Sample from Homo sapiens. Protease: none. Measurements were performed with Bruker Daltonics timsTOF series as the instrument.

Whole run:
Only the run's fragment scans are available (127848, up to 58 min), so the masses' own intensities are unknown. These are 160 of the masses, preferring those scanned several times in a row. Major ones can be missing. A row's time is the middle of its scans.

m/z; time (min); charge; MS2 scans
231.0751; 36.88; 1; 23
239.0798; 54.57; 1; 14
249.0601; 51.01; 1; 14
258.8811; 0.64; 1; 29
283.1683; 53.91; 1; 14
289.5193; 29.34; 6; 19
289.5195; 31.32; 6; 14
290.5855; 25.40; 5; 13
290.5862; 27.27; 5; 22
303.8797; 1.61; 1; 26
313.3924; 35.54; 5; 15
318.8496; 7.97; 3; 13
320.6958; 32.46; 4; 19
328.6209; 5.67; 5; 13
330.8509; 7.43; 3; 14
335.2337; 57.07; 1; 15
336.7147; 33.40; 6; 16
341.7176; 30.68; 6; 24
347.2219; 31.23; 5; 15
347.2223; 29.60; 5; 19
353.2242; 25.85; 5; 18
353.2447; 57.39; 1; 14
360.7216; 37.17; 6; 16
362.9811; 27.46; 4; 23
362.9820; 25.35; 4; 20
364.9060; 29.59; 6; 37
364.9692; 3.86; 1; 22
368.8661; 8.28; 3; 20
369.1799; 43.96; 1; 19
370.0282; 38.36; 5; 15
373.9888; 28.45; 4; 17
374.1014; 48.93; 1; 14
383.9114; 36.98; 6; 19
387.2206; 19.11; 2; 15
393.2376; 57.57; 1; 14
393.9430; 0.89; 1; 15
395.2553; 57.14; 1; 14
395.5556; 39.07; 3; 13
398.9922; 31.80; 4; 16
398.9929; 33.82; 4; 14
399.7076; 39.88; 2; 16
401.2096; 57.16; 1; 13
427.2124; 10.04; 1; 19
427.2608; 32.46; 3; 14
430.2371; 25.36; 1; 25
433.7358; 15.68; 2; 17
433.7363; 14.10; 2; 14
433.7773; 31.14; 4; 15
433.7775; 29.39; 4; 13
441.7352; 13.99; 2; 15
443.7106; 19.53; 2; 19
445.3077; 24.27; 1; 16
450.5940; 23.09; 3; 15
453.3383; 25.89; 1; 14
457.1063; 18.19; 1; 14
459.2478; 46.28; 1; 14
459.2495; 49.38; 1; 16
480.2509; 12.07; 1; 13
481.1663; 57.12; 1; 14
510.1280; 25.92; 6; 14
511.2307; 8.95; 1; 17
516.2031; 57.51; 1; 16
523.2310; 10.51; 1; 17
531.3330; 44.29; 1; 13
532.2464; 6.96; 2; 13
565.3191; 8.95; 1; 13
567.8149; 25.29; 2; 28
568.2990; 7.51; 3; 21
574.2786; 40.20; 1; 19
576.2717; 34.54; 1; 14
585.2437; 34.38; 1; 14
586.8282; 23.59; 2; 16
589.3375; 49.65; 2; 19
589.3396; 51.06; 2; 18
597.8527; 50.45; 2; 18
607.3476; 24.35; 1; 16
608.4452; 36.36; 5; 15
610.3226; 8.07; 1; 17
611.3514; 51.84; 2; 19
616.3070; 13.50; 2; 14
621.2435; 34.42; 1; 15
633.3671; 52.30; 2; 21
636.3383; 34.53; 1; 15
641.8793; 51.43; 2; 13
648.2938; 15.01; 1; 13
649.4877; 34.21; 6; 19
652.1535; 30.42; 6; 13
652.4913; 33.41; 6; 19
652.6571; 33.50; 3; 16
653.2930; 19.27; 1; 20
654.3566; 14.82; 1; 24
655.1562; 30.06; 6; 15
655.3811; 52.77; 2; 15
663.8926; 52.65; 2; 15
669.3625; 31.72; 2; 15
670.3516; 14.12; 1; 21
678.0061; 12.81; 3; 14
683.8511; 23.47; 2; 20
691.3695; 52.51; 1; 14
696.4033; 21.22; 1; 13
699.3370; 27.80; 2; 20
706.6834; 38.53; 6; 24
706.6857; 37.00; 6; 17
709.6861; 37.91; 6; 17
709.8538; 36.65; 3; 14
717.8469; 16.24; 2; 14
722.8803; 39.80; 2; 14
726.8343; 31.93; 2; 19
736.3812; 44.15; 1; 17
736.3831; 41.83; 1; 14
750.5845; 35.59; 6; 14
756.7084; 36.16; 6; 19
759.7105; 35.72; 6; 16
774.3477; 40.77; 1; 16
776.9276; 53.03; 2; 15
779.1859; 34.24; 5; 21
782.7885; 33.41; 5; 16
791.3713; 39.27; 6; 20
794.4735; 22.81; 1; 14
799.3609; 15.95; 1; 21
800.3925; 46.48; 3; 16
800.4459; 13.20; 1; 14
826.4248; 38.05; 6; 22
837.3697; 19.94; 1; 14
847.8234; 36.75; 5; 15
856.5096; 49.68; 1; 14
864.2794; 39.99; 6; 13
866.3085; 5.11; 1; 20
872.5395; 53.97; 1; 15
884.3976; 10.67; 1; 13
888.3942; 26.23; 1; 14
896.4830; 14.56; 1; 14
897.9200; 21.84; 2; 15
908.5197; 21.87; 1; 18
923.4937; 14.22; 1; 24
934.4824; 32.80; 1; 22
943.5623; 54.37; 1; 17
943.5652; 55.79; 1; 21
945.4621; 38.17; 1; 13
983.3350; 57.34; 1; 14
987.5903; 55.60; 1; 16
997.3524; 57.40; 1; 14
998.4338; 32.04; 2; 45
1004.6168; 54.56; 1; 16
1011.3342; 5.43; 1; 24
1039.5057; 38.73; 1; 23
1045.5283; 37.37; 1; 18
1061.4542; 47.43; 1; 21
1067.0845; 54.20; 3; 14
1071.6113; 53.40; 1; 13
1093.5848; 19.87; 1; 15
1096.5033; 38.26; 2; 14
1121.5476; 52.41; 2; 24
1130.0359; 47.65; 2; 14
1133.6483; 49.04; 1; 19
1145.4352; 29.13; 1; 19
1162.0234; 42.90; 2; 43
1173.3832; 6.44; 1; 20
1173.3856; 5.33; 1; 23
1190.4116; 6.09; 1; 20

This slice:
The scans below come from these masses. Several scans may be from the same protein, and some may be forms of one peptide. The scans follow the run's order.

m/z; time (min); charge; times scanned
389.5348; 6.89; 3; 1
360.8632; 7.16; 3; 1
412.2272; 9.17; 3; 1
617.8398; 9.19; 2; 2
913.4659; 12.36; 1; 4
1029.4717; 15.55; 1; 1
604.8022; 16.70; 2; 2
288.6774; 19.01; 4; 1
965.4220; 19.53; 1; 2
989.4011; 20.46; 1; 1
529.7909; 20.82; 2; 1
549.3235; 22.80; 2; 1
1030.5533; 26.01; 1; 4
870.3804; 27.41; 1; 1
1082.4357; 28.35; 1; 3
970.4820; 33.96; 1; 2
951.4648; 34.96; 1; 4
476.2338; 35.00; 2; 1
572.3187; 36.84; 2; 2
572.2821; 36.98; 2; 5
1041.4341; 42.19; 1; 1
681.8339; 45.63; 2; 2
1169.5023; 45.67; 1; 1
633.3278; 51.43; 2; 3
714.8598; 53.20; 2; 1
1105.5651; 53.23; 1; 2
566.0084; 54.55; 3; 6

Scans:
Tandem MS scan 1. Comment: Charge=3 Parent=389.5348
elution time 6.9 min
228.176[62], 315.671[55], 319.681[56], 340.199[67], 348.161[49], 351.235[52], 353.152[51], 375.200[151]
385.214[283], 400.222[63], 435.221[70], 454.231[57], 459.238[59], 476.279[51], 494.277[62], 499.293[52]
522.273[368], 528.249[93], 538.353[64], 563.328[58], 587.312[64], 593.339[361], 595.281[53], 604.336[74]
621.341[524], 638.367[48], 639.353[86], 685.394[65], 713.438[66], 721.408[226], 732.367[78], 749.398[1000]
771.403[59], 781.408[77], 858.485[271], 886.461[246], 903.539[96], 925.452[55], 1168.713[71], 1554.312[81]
Assigned peaks:
ion	m/z
b3	385.214
b4	522.273
b5	621.341
b6	749.398
b6++	375.200
b7	886.461
y4-H2O	528.249
b6-NH3	732.367
b7-NH3++	435.221
a2	228.176
a4	494.277
a5	593.339
a6	721.408
Candidate: RVEHVQHVY
Estimated probability: 99%
Source protein: E3 ubiquitin-protein ligase MYLIP (MYLIP, Q8WY64)

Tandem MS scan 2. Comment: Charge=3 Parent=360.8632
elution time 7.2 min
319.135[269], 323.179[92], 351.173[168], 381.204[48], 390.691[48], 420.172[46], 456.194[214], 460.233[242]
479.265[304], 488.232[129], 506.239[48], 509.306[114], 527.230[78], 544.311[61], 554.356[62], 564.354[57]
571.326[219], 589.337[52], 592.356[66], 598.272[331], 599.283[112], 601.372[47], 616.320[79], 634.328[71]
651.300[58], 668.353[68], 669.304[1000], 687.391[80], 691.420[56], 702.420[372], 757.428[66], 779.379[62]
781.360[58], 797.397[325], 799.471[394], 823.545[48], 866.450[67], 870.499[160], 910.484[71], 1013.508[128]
Assigned peaks:
ion	m/z
y2	319.135
y3	456.194
y4	527.230
y5	598.272
y6	669.304
y7	797.397
y8	910.484
b6	554.356
y7-NH3++	390.691
internal AAAH	351.173
y5 isotope	599.283
Candidate: AVLKAAAHHY
Estimated probability: 90%
Source protein: NADH dehydrogenase [ubiquinone] 1 alpha subcomplex subunit 8 (NDUFA8, P51970)

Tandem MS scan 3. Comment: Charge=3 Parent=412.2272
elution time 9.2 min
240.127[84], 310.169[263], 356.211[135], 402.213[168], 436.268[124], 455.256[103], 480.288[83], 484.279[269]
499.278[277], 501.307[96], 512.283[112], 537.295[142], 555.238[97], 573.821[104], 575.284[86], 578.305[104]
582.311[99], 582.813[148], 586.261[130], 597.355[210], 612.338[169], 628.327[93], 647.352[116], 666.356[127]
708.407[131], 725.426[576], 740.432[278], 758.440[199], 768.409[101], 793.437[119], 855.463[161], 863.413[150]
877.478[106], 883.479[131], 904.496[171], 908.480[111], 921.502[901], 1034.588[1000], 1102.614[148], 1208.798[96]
Assigned peaks:
ion	m/z
y2	310.169
y4	537.295
y6	793.437
y8	921.502
y9	1034.588
y10++	582.311
y8-NH3	904.496
b9-NH3	908.480
internal KQVQ	484.279
Candidate: AEIGAKQVQKY
Estimated probability: 99%
Source protein: NHL repeat-containing protein 3 (NHLRC3, Q5JS37)

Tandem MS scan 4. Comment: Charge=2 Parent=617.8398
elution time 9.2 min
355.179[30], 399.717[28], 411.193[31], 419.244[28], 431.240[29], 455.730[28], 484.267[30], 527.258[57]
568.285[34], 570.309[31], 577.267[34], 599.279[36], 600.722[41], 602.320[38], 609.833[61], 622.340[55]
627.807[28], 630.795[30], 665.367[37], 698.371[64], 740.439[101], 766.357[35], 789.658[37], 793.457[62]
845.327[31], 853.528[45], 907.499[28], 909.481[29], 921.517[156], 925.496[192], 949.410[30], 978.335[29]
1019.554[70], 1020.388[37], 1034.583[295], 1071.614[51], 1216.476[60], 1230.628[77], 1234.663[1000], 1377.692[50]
Assigned peaks:
ion	m/z
y5	665.367
y6	793.457
y8	921.517
y9	1034.583
b6	570.309
b7	698.371
b9	925.496
b9-H2O	907.499
prec	1234.663
Candidate: AEIGAKQVQKY
Estimated probability: 99%
Source protein: NHL repeat-containing protein 3 (NHLRC3, Q5JS37)

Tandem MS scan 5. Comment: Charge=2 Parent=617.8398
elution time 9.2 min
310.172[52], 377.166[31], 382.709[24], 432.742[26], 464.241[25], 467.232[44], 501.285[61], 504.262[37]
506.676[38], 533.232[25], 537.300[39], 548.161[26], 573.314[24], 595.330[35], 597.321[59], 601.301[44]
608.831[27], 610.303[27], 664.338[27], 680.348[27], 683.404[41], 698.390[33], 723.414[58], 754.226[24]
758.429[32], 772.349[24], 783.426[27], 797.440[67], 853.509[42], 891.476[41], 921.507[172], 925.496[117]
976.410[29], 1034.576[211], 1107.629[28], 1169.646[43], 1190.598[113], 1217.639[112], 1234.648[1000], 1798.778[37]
Same precursor as scan 4 and at about the same time. The peaks in common include that scan's b9, y8 and y9.
Assigned peaks:
ion	m/z
y2	310.172
y4	537.300
y7++	432.742
y8	921.507
y9	1034.576
b7	698.390
b8	797.440
b9	925.496
y10-H2O++	573.314
b7-H2O	680.348
prec-H2O++	608.831
prec	1234.648
Candidate: AEIGAKQVQKY
Estimated probability: 99%
Source protein: NHL repeat-containing protein 3 (NHLRC3, Q5JS37)

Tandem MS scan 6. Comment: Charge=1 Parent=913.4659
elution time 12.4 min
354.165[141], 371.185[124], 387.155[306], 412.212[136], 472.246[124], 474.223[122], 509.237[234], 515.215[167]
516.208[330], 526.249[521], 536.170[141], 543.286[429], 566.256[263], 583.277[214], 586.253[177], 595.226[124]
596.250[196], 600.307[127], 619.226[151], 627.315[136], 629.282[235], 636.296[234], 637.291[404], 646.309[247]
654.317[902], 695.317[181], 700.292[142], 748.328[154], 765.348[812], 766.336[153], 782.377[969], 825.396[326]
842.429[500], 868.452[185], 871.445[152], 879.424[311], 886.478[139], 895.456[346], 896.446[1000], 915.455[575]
Assigned peaks:
ion	m/z
y6	646.309
y8	842.429
b5	412.212
b6	526.249
b7	654.317
b8	782.377
y6-NH3	629.282
y8-NH3	825.396
b6-NH3	509.237
b7-H2O	636.296
b7-NH3	637.291
b8-NH3	765.348
prec-H2O	895.456
prec-NH3	896.446
internal SGNQ	387.155
internal PVSGNQ	583.277
Candidate: APVSGNQQL
Estimated probability: 99%
Source protein: Cytokine-like nuclear factor N-PAC (GLYR1, Q49A26)

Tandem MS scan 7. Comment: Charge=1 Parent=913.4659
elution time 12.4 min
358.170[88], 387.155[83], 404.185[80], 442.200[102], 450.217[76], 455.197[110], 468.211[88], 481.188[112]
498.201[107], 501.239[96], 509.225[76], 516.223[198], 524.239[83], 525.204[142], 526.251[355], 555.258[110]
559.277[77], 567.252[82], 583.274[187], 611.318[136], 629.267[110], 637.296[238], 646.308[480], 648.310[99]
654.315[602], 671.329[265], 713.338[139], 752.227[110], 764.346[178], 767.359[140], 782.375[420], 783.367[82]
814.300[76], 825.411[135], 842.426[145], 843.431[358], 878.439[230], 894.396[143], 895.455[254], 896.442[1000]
The same precursor as scan 6 and at about the same time. Shared peaks include scan 6's b6, b7, b8, y6 and y8.
Assigned peaks:
ion	m/z
y5	559.277
y6	646.308
y8	842.426
b6	526.251
b7	654.315
b8	782.375
y8-NH3	825.411
b6-NH3	509.225
prec-H2O	895.455
prec-NH3	896.442
internal VSGN	358.170
internal SGNQ	387.155
internal PVSGNQ	583.274
b8 isotope	783.367
Candidate: APVSGNQQL
Estimated probability: 99%
Source protein: Cytokine-like nuclear factor N-PAC (GLYR1, Q49A26)

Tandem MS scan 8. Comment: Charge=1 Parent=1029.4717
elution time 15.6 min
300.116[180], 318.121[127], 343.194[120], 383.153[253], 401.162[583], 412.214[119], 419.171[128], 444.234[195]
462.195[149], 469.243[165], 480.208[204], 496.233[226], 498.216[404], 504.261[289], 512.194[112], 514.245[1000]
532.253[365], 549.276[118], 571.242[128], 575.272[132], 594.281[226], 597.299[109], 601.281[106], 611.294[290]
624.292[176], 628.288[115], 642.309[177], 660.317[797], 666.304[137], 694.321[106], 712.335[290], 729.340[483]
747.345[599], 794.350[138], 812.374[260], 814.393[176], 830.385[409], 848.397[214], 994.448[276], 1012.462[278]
Assigned peaks:
ion	m/z
y4	498.216
y5	611.294
y6	712.335
b3	318.121
b4	419.171
b5	532.253
b6	660.317
b7	747.345
b8	848.397
y4-H2O	480.208
y5-NH3	594.281
y6-H2O	694.321
b4-H2O	401.162
b5-H2O	514.245
b6-H2O	642.309
b7-H2O	729.340
b8-H2O	830.385
a5	504.261
prec-NH3	1012.462
internal TLQ	343.194
internal TTLQ	444.234
Candidate: SETTLQSTY
Estimated probability: 99%
Source protein: A-kinase anchor protein 8-like (AKAP8L, Q9ULX6)

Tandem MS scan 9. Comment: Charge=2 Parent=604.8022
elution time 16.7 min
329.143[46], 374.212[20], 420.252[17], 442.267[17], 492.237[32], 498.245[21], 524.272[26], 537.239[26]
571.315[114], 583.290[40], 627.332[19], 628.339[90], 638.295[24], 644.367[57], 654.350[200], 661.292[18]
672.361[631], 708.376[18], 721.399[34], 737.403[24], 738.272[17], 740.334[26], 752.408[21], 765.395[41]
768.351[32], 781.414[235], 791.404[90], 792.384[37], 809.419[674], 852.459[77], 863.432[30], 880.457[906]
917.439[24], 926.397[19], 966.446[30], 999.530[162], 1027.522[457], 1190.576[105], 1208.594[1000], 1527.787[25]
Assigned peaks:
ion	m/z
y2	329.143
y4	537.239
y5	638.295
b4	442.267
b5	571.315
b6	672.361
b7	809.419
b8	880.457
b9	1027.522
b6-H2O	654.350
b7-H2O	791.404
b7-NH3	792.384
b8-NH3	863.432
a6	644.367
a7	781.414
a8	852.459
a9	999.530
prec	1208.594
Candidate: RAITETHAFY
Estimated probability: 99%
Source protein: E3 ubiquitin-protein ligase MYLIP (MYLIP, Q8WY64)

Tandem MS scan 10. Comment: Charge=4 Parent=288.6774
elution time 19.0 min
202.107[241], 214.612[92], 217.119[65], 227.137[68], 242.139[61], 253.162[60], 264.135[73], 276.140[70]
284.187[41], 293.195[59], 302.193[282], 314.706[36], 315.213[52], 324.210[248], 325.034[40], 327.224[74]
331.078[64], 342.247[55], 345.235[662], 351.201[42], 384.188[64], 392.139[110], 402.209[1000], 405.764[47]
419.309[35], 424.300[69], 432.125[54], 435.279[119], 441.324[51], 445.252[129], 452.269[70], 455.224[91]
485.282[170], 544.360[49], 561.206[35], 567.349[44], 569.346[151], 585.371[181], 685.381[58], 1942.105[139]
Assigned peaks: none made
Candidate: unknown

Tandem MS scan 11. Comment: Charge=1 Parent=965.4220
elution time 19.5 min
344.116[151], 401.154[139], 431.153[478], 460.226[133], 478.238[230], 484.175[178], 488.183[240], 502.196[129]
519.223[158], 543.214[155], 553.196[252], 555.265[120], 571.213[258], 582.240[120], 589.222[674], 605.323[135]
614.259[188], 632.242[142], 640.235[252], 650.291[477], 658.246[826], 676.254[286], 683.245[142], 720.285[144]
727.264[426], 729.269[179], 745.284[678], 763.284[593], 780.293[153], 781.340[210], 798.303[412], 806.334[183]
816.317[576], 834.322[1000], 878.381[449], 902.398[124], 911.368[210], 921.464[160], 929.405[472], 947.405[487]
Assigned peaks:
ion	m/z
y7	650.291
y8	781.340
y9	878.381
b4	431.153
b6	589.222
b7	676.254
b8	763.284
b9	834.322
b6-H2O	571.213
b7-H2O	658.246
b9-H2O	816.317
a9	806.334
prec-H2O	947.405
internal PMDGT	502.196
Candidate: SPMDGTSSAL
Estimated probability: 99%
Source protein: tRNA (32-2'-O)-methyltransferase regulator THADA (THADA, Q6YHU6)

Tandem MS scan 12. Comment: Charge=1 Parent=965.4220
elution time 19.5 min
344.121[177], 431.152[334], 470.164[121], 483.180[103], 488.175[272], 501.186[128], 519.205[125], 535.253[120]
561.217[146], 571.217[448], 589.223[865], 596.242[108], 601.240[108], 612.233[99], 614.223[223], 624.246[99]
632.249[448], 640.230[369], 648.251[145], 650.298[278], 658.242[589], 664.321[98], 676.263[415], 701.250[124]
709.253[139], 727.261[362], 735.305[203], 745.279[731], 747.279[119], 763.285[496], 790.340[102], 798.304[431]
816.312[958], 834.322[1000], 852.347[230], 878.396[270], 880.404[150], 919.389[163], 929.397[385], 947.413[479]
Same precursor as scan 11 and at about the same time. The peaks in common include scan 11's b4, b6, b7, b8, b9, y7 and y9.
Assigned peaks:
ion	m/z
y6	535.253
y7	650.298
y9	878.396
b4	431.152
b5	488.175
b6	589.223
b7	676.263
b8	763.285
b9	834.322
b5-H2O	470.164
b6-H2O	571.217
b7-H2O	658.242
b8-H2O	745.279
b9-H2O	816.312
a7	648.251
prec-H2O	947.413
internal PMD	344.121
Candidate: SPMDGTSSAL
Estimated probability: 99%
Source protein: tRNA (32-2'-O)-methyltransferase regulator THADA (THADA, Q6YHU6)

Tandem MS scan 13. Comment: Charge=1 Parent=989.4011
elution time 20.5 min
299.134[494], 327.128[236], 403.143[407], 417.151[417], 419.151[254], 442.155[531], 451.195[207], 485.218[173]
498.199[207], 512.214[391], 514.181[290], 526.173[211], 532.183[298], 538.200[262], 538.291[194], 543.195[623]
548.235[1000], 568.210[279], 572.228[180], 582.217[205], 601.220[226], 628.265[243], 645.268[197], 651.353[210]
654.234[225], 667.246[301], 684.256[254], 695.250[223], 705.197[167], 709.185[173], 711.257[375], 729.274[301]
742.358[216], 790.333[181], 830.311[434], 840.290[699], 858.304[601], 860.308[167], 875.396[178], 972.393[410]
Assigned peaks:
ion	m/z
y5	548.235
b2	327.128
b3	442.155
b4	543.195
b6	729.274
b7	858.304
y6-H2O	645.268
b5-H2O	582.217
b6-H2O	711.257
b7-H2O	840.290
a2	299.134
a7	830.311
prec-NH3	972.393
internal DTGE	403.143
internal TGEE	417.151
Candidate: YYDTGEEL
Estimated probability: 95%
Source protein: Death-associated protein kinase 1 (DAPK1, P53355)

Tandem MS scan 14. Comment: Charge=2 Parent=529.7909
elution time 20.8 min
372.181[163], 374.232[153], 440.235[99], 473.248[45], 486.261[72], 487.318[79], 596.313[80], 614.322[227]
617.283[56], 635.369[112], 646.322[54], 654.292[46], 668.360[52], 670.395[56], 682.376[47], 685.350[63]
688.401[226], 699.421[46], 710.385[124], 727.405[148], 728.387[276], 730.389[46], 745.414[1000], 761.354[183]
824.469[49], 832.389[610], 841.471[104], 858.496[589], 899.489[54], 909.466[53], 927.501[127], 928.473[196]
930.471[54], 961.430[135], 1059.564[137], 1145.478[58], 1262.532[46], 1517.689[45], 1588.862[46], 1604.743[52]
Assigned peaks:
ion	m/z
y3	374.232
y4	487.318
y6	688.401
y7	745.414
y8	858.496
b7	685.350
b9	927.501
y6-H2O	670.395
y7-H2O	727.405
y7-NH3	728.387
y8-NH3	841.471
b9-H2O	909.466
a9	899.489
internal IGSN	372.181
Candidate: AEIGSNIKNL
Estimated probability: 99%
Source protein: Vacuolar protein sorting-associated protein 45 (VPS45, Q9NRW7)
Likely co-fragmented peptide: VEADDVRAW, charge 2, m/z 530.75; its peaks: y5 646.322, y6 761.354, y7 832.389, y8 961.430

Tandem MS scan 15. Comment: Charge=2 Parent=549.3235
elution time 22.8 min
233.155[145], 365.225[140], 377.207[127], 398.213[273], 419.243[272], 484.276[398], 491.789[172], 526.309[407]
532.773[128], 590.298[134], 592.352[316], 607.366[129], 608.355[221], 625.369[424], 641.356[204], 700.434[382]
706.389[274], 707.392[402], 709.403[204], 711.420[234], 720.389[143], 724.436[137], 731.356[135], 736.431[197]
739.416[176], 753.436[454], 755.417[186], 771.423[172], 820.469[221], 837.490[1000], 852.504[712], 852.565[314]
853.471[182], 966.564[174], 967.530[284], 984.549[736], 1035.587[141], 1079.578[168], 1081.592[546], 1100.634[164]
Assigned peaks:
ion	m/z
y6	700.434
y7	837.490
y7++	419.243
y8	984.549
b3	398.213
b4	526.309
b5	625.369
b6	753.436
b6++	377.207
b7	852.504
b8	966.564
y7-NH3	820.469
y8-NH3	967.530
y8-NH3++	484.276
b5-H2O	607.366
b5-NH3	608.355
b6-NH3	736.431
a2	233.155
internal HKV	365.225
Candidate: IFHKVQVNL
Estimated probability: 99%
Source protein: Death-associated protein kinase 1 (DAPK1, P53355)

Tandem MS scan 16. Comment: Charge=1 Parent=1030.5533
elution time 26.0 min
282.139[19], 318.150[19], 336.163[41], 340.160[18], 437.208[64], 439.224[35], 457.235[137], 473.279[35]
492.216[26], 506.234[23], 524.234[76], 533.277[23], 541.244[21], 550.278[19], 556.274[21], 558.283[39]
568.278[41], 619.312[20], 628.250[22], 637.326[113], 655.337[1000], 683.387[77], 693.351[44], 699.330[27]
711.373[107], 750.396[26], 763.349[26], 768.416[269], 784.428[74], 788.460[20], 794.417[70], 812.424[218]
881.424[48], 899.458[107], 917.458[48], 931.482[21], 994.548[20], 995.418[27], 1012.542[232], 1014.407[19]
Assigned peaks:
ion	m/z
y4	457.235
y5	558.283
y6	655.337
y7	768.416
y8	931.482
b4	473.279
b6	711.373
b7	812.424
b8	899.458
y4-H2O	439.224
y6-H2O	637.326
y7-H2O	750.396
b7-H2O	794.417
a6	683.387
a7	784.428
prec-H2O	1012.542
internal PTH-H2O	318.150
internal PTH	336.163
internal THT	340.160
internal PTHT	437.208
Candidate: VYLPTHTSL
Estimated probability: 99%
Source protein: E3 ubiquitin-protein ligase MYLIP (MYLIP, Q8WY64)

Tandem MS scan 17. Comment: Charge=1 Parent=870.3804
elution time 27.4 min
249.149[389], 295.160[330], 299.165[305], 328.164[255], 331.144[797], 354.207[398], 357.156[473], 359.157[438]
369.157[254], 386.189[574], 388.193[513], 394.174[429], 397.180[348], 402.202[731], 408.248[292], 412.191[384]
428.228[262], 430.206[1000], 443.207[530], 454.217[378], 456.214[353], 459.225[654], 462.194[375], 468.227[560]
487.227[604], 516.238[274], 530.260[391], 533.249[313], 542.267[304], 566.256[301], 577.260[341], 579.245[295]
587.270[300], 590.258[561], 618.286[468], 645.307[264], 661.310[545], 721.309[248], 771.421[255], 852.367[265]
Assigned peaks:
ion	m/z
b4	331.144
b5	430.206
b7	618.286
b5-H2O	412.191
prec-H2O	852.367
Candidate: AMAGVMGAY
Estimated probability: 90%
Source protein: Solute carrier family 25 member 35 (SLC25A35, Q3KQZ1)

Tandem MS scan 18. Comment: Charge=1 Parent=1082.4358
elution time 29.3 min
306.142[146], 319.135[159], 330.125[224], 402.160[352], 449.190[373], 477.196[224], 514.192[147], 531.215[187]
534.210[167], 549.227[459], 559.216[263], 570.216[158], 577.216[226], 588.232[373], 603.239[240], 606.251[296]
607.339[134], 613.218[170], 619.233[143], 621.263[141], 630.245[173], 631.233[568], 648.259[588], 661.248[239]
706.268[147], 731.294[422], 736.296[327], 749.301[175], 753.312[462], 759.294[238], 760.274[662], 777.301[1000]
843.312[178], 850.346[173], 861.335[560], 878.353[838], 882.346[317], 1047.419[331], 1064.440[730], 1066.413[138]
Assigned peaks:
ion	m/z
y2	306.142
y4	549.227
y5	606.251
y6	753.312
y7	882.346
b3	330.125
b4	477.196
b5	534.210
b6	648.259
b7	777.301
b8	878.353
y4-H2O	531.215
y5-H2O	588.232
y6-NH3	736.296
b6-H2O	630.245
b6-NH3	631.233
b7-H2O	759.294
b7-NH3	760.274
b8-NH3	861.335
a7	749.301
a8	850.346
prec-H2O	1064.440
internal FGN	319.135
internal GNET	402.160
Candidate: AEEFGNETW
Estimated probability: 99%
Source protein: Calreticulin (CALR, P27797)

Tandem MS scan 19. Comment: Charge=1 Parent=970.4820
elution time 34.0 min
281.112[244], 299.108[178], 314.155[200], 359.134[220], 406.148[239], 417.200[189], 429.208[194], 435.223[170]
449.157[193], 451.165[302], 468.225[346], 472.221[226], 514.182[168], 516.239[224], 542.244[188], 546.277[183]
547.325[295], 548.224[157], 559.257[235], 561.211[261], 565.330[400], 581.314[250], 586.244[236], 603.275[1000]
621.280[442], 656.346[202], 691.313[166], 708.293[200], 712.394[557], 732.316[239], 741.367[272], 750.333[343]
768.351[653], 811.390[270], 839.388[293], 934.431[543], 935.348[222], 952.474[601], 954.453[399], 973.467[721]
Assigned peaks:
ion	m/z
y5	565.330
y6	712.394
b5	621.280
b6	768.351
b7	839.388
y5-H2O	547.325
b4-H2O	516.239
b5-H2O	603.275
b6-H2O	750.333
a7	811.390
prec-H2O	952.474
Candidate: EEFKSFAL
Estimated probability: 99%
Source protein: Lysophosphatidylcholine acyltransferase 2 (LPCAT2, Q7L5N7)

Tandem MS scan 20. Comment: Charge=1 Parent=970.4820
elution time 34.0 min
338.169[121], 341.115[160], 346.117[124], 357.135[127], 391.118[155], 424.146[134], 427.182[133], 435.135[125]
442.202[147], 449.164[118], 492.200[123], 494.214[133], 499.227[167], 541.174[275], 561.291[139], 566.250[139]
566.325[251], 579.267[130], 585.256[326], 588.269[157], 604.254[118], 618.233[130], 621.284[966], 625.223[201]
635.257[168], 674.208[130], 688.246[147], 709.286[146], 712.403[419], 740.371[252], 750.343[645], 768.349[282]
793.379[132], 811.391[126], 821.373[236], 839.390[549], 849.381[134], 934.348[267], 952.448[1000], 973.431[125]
Same precursor as scan 19 and at about the same time. Recurring here: scan 19's b5, b6, b7 and y6.
Assigned peaks:
ion	m/z
y6	712.403
b5	621.284
b6	768.349
b7	839.390
b5-NH3	604.254
b6-H2O	750.343
b7-H2O	821.373
a6	740.371
a7	811.391
prec-H2O	952.448
Candidate: EEFKSFAL
Estimated probability: 99%
Source protein: Lysophosphatidylcholine acyltransferase 2 (LPCAT2, Q7L5N7)

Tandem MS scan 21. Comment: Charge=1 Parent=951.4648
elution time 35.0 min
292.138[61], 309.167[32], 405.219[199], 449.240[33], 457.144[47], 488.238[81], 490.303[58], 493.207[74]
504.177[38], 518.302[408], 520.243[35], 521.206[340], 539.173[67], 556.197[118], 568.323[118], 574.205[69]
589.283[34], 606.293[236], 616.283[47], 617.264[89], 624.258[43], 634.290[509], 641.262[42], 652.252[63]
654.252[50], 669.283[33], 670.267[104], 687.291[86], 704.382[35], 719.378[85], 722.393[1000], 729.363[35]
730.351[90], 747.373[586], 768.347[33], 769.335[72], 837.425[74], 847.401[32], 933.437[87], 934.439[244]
Assigned peaks:
ion	m/z
y4	568.323
y6	722.393
y7	837.425
b5	521.206
b6	634.290
b7	747.373
b5-NH3	504.177
b6-H2O	616.283
b6-NH3	617.264
b7-H2O	729.363
b7-NH3	730.351
a5	493.207
a6	606.293
a7	719.378
prec-NH3	934.439
internal PGH	292.138
internal PGHL	405.219
internal PGHLL	518.302
Candidate: NDPGHLLW
Estimated probability: 99%
Source protein: Ribonuclease P protein subunit p21 (RPP21, Q9H633)

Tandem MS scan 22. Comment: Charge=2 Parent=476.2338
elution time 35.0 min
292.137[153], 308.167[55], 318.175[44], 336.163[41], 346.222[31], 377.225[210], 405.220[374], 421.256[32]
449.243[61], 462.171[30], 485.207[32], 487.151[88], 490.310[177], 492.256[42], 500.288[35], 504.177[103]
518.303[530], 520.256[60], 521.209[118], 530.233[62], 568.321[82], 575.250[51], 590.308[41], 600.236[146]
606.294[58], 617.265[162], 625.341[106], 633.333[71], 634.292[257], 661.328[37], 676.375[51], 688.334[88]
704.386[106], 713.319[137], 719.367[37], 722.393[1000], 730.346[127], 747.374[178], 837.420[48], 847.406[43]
The same neutral mass as scan 21, at another charge and at about the same time. Recurring here: that scan's b5, b6, b7, y4, y6 and y7.
Assigned peaks:
ion	m/z
y4	568.321
y5	625.341
y6	722.393
y7	837.420
b5	521.209
b6	634.292
b7	747.374
b5-NH3	504.177
b6-NH3	617.265
b7-NH3	730.346
a6	606.294
internal PGH	292.137
internal GHL	308.167
internal PGHL	405.220
internal GHLL	421.256
internal PGHLL	518.303
Candidate: NDPGHLLW
Estimated probability: 99%
Source protein: Ribonuclease P protein subunit p21 (RPP21, Q9H633)

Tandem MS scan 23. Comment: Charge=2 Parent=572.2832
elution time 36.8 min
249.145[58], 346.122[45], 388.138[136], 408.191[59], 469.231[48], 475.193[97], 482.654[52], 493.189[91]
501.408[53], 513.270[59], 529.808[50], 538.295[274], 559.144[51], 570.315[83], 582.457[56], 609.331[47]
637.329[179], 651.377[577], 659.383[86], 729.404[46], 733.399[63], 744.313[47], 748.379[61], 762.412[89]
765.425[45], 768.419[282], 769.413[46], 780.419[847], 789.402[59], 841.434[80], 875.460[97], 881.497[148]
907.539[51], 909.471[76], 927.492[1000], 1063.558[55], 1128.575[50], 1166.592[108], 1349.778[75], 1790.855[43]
Assigned peaks:
ion	m/z
y4	538.295
y5	651.377
y6	780.419
y7	927.492
b4	493.189
b7	875.460
y6-H2O	762.412
y7-H2O	909.471
Candidate: SEFELLRSY
Estimated probability: 99%
Source protein: Sorting nexin-4 (SNX4, O95219)

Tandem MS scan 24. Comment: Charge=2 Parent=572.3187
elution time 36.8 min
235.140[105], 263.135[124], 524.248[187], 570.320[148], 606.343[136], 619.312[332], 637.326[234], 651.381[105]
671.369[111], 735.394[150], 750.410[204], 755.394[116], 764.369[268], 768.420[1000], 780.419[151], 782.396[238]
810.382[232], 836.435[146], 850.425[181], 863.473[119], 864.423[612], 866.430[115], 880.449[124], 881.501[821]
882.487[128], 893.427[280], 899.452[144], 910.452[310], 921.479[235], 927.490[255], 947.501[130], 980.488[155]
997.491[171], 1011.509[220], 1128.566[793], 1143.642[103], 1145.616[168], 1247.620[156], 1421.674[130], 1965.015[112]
Compared with scan 16, the neutral mass is about 113.08 Da heavier. Shared peaks include scan 16's b8. Shifted by that mass: that scan's y4 to 570.320 (y5 here), y5 to 671.369 (y6 here), y6 to 768.420 (y7 here), y7 to 881.501 (y8 here).
Assigned peaks:
ion	m/z
y5	570.320
y6	671.369
y7	768.420
y8	881.501
b2	263.135
b8	899.452
y7-H2O	750.410
a2	235.140
prec	1143.642
internal PTHTS	524.248
internal PTHTSL	637.326
Candidate: VYLPTHTSLL
Estimated probability: 99%
Source protein: E3 ubiquitin-protein ligase MYLIP (MYLIP, Q8WY64)

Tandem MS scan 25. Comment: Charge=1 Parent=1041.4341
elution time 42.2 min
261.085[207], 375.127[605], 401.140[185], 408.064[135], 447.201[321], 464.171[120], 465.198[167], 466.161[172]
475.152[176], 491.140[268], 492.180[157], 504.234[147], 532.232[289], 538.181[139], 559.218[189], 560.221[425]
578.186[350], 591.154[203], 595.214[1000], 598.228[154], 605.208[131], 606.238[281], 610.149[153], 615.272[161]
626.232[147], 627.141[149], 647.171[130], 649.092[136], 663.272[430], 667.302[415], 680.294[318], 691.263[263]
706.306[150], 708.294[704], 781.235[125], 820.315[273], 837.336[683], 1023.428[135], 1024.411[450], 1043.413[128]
Assigned peaks:
ion	m/z
y4	504.234
y5	667.302
b2	261.085
b3	375.127
b4	538.181
b5	595.214
b6	708.294
b7	837.336
b5-NH3	578.186
b6-NH3	691.263
b7-NH3	820.315
a6	680.294
prec-H2O	1023.428
prec-NH3	1024.411
internal ENYG	464.171
Candidate: MENYGIEW
Estimated probability: 99%
Source protein: E3 ubiquitin-protein ligase MYLIP (MYLIP, Q8WY64)

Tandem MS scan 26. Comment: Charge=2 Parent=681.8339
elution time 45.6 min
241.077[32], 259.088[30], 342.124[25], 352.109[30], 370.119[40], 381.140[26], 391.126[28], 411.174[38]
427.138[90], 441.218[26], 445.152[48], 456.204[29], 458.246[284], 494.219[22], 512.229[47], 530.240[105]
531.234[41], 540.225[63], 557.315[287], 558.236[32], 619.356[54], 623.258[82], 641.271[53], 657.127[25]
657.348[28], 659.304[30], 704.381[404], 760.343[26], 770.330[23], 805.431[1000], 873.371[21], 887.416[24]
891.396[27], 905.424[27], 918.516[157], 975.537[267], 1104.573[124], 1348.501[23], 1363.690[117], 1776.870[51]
Assigned peaks:
ion	m/z
y3	458.246
y4	557.315
y5	704.381
y6	805.431
y7	918.516
y8	975.537
y9	1104.573
b2	259.088
b4	445.152
b5	558.236
b8	905.424
y3-NH3	441.218
b2-H2O	241.077
b3-H2O	370.119
b4-H2O	427.138
b5-H2O	540.225
b6-H2O	641.271
b8-H2O	887.416
a5	530.240
a5 isotope	531.234
Candidate: EEEGITFVPRW
Estimated probability: 99%
Source protein: SEC14-like protein 1 (SEC14L1, Q92503)

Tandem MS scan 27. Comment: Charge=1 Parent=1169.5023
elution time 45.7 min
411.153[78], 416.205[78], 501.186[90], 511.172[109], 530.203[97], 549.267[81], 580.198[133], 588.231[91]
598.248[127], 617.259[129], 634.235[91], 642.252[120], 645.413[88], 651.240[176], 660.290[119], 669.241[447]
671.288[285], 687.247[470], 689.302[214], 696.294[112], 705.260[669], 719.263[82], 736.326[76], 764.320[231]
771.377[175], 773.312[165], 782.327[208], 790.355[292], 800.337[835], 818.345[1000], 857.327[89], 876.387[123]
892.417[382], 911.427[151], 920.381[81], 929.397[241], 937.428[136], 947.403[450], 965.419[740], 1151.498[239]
Assigned peaks:
ion	m/z
y9	911.427
b7	634.235
b8	705.260
b9	818.345
b10	965.419
b8-H2O	687.247
b9-H2O	800.337
b10-H2O	947.403
a9	790.355
a10	937.428
prec-H2O	1151.498
Candidate: EEGSGSSALFW
Estimated probability: 99%
Source protein: Oxysterol-binding protein-related protein 5 (OSBPL5, Q9H0X9)

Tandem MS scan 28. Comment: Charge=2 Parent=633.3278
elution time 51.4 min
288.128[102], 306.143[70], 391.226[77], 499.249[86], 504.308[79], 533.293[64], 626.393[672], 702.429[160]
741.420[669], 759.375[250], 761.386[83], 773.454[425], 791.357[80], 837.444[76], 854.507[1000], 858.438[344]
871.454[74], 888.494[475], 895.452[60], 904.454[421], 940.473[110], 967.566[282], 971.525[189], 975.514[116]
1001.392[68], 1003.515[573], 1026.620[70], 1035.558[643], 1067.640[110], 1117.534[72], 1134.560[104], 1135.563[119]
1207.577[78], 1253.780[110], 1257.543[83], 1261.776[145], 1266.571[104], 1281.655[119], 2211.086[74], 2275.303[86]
Assigned peaks:
ion	m/z
y6	702.429
y7	773.454
y8	888.494
y9	1035.558
b7	791.357
b8	904.454
b9	1003.515
b10	1134.560
y8-NH3	871.454
b10-NH3	1117.534
a9	975.514
b10 isotope	1135.563
Candidate: TEFDAARLVML
Estimated probability: 99%
Source protein: Vacuolar protein sorting-associated protein 45 (VPS45, Q9NRW7)

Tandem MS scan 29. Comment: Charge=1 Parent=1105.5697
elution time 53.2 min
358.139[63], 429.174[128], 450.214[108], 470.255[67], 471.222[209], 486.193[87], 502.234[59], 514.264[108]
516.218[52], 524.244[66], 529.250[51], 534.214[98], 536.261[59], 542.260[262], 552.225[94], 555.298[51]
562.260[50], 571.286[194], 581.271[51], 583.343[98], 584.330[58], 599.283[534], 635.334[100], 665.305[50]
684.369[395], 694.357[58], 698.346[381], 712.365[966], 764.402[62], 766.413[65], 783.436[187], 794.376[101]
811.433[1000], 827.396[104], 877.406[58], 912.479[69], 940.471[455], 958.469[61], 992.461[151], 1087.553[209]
Assigned peaks:
ion	m/z
y6	635.334
y9	992.461
b4	471.222
b5	542.260
b6	599.283
b7	712.365
b8	811.433
b9	940.471
y8-H2O	877.406
b5-H2O	524.244
b6-H2O	581.271
b7-H2O	694.357
a5	514.264
a6	571.286
a7	684.369
a8	783.436
a9	912.479
prec-H2O	1087.553
internal PME	358.139
internal PMEA	429.174
internal PMEAG	486.193
Candidate: LPMEAGLVEF
Estimated probability: 90%
Source protein: Lysophosphatidylcholine acyltransferase 2 (LPCAT2, Q7L5N7)

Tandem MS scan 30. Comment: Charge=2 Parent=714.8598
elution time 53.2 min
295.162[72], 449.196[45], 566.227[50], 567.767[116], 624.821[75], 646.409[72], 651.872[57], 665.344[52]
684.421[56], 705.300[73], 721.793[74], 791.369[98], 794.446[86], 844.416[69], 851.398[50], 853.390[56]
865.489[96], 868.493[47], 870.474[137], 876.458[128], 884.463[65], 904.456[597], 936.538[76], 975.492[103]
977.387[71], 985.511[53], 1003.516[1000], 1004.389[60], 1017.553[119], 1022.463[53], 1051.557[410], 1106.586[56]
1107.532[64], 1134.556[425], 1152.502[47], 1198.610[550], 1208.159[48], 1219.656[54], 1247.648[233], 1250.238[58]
Against scan 28, this peptide measures about 163.06 Da heavier. Recurring here: that scan's b7, b8, b9 and b10. Moved by the same mass: scan 28's y6 to 865.489 (y7 here), y7 to 936.538 (y8 here), y8 to 1051.557 (y9 here), y9 to 1198.610 (y10 here).
Assigned peaks:
ion	m/z
y2	295.162
y6	794.446
y7	865.489
y8	936.538
y9	1051.557
y10	1198.610
b7	791.369
b8	904.456
b9	1003.516
b10	1134.556
b10++	567.767
b11	1247.648
b9-H2O	985.511
a8	876.458
a11	1219.656
Candidate: TEFDAARLVMLY
Estimated probability: 99%
Source protein: Vacuolar protein sorting-associated protein 45 (VPS45, Q9NRW7)

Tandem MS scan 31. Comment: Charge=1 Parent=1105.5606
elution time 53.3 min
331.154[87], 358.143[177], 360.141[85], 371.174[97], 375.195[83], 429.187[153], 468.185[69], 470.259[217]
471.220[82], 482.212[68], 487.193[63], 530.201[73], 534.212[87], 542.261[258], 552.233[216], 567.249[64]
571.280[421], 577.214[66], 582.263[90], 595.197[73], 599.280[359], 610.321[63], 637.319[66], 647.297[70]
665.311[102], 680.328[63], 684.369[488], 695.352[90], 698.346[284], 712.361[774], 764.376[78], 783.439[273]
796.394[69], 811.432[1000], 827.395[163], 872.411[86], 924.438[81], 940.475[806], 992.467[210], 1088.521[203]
Same precursor as scan 29 and at about the same time. Shared peaks include that scan's b4, b5, b6, b7, b8, b9 and y9.
Assigned peaks:
ion	m/z
y7	764.376
y9	992.467
b4	471.220
b5	542.261
b6	599.280
b7	712.361
b8	811.432
b9	940.475
a6	571.280
a7	684.369
a8	783.439
prec-NH3	1088.521
internal PME	358.143
Candidate: LPMEAGLVEF
Estimated probability: 99%
Source protein: Lysophosphatidylcholine acyltransferase 2 (LPCAT2, Q7L5N7)

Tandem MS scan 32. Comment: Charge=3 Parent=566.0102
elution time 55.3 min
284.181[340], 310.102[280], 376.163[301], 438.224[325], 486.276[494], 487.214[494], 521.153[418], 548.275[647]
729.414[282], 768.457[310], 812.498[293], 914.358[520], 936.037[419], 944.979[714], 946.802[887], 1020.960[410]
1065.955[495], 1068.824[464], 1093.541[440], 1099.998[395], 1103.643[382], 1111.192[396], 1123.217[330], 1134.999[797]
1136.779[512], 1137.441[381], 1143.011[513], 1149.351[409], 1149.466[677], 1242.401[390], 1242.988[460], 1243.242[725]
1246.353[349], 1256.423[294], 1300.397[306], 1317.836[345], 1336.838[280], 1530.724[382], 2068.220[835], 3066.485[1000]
Assigned peaks: none made
Candidate: unassigned

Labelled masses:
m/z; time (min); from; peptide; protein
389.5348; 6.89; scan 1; RVEHVQHVY; MYLIP
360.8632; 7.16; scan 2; AVLKAAAHHY; NDUFA8
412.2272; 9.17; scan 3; AEIGAKQVQKY; NHLRC3
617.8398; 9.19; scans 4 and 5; AEIGAKQVQKY; NHLRC3
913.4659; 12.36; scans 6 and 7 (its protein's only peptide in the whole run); APVSGNQQL; GLYR1 (rests on one peptide)
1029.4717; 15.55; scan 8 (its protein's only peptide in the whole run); SETTLQSTY; AKAP8L (rests on one peptide)
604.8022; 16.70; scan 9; RAITETHAFY; MYLIP
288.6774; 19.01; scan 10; unknown; -
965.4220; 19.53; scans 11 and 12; SPMDGTSSAL; THADA
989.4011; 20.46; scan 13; YYDTGEEL; DAPK1
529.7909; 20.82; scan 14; AEIGSNIKNL; VPS45
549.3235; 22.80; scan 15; IFHKVQVNL; DAPK1
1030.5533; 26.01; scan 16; VYLPTHTSL; MYLIP
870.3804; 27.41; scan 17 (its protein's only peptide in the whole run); AMAGVMGAY; SLC25A35 (rests on one peptide)
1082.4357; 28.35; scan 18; AEEFGNETW; CALR
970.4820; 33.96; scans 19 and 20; EEFKSFAL; LPCAT2
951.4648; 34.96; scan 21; NDPGHLLW; RPP21
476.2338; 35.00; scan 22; NDPGHLLW; RPP21
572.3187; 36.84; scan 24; VYLPTHTSLL; MYLIP
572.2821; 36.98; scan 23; SEFELLRSY; SNX4
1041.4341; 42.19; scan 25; MENYGIEW; MYLIP
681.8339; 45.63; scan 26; EEEGITFVPRW; SEC14L1
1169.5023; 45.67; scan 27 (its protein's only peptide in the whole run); EEGSGSSALFW; OSBPL5 (rests on one peptide)
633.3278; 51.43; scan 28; TEFDAARLVML; VPS45
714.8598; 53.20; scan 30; TEFDAARLVMLY; VPS45
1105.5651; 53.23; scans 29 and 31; LPMEAGLVEF; LPCAT2
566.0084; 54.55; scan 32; unknown; -

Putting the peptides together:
- Scans 1, 9, 16, 24 and 25: 5 peptides of E3 ubiquitin-protein ligase MYLIP (MYLIP, Q8WY64). These scans cover residues 182-189, 266-275 and 424-440 of its 445 residues.
- Scans 13 and 15: 2 peptides of Death-associated protein kinase 1 (DAPK1, P53355). These scans cover residues 12-19 and 1144-1152 of its 1430 residues.
- Scans 14, 28 and 30: 3 peptides of Vacuolar protein sorting-associated protein 45 (VPS45, Q9NRW7). These scans cover residues 281-290 and 380-391 of its 570 residues.
- Scans 19, 20, 29 and 31: 2 peptides of Lysophosphatidylcholine acyltransferase 2 (LPCAT2, Q7L5N7). These scans cover residues 337-346 and 484-491 of its 544 residues.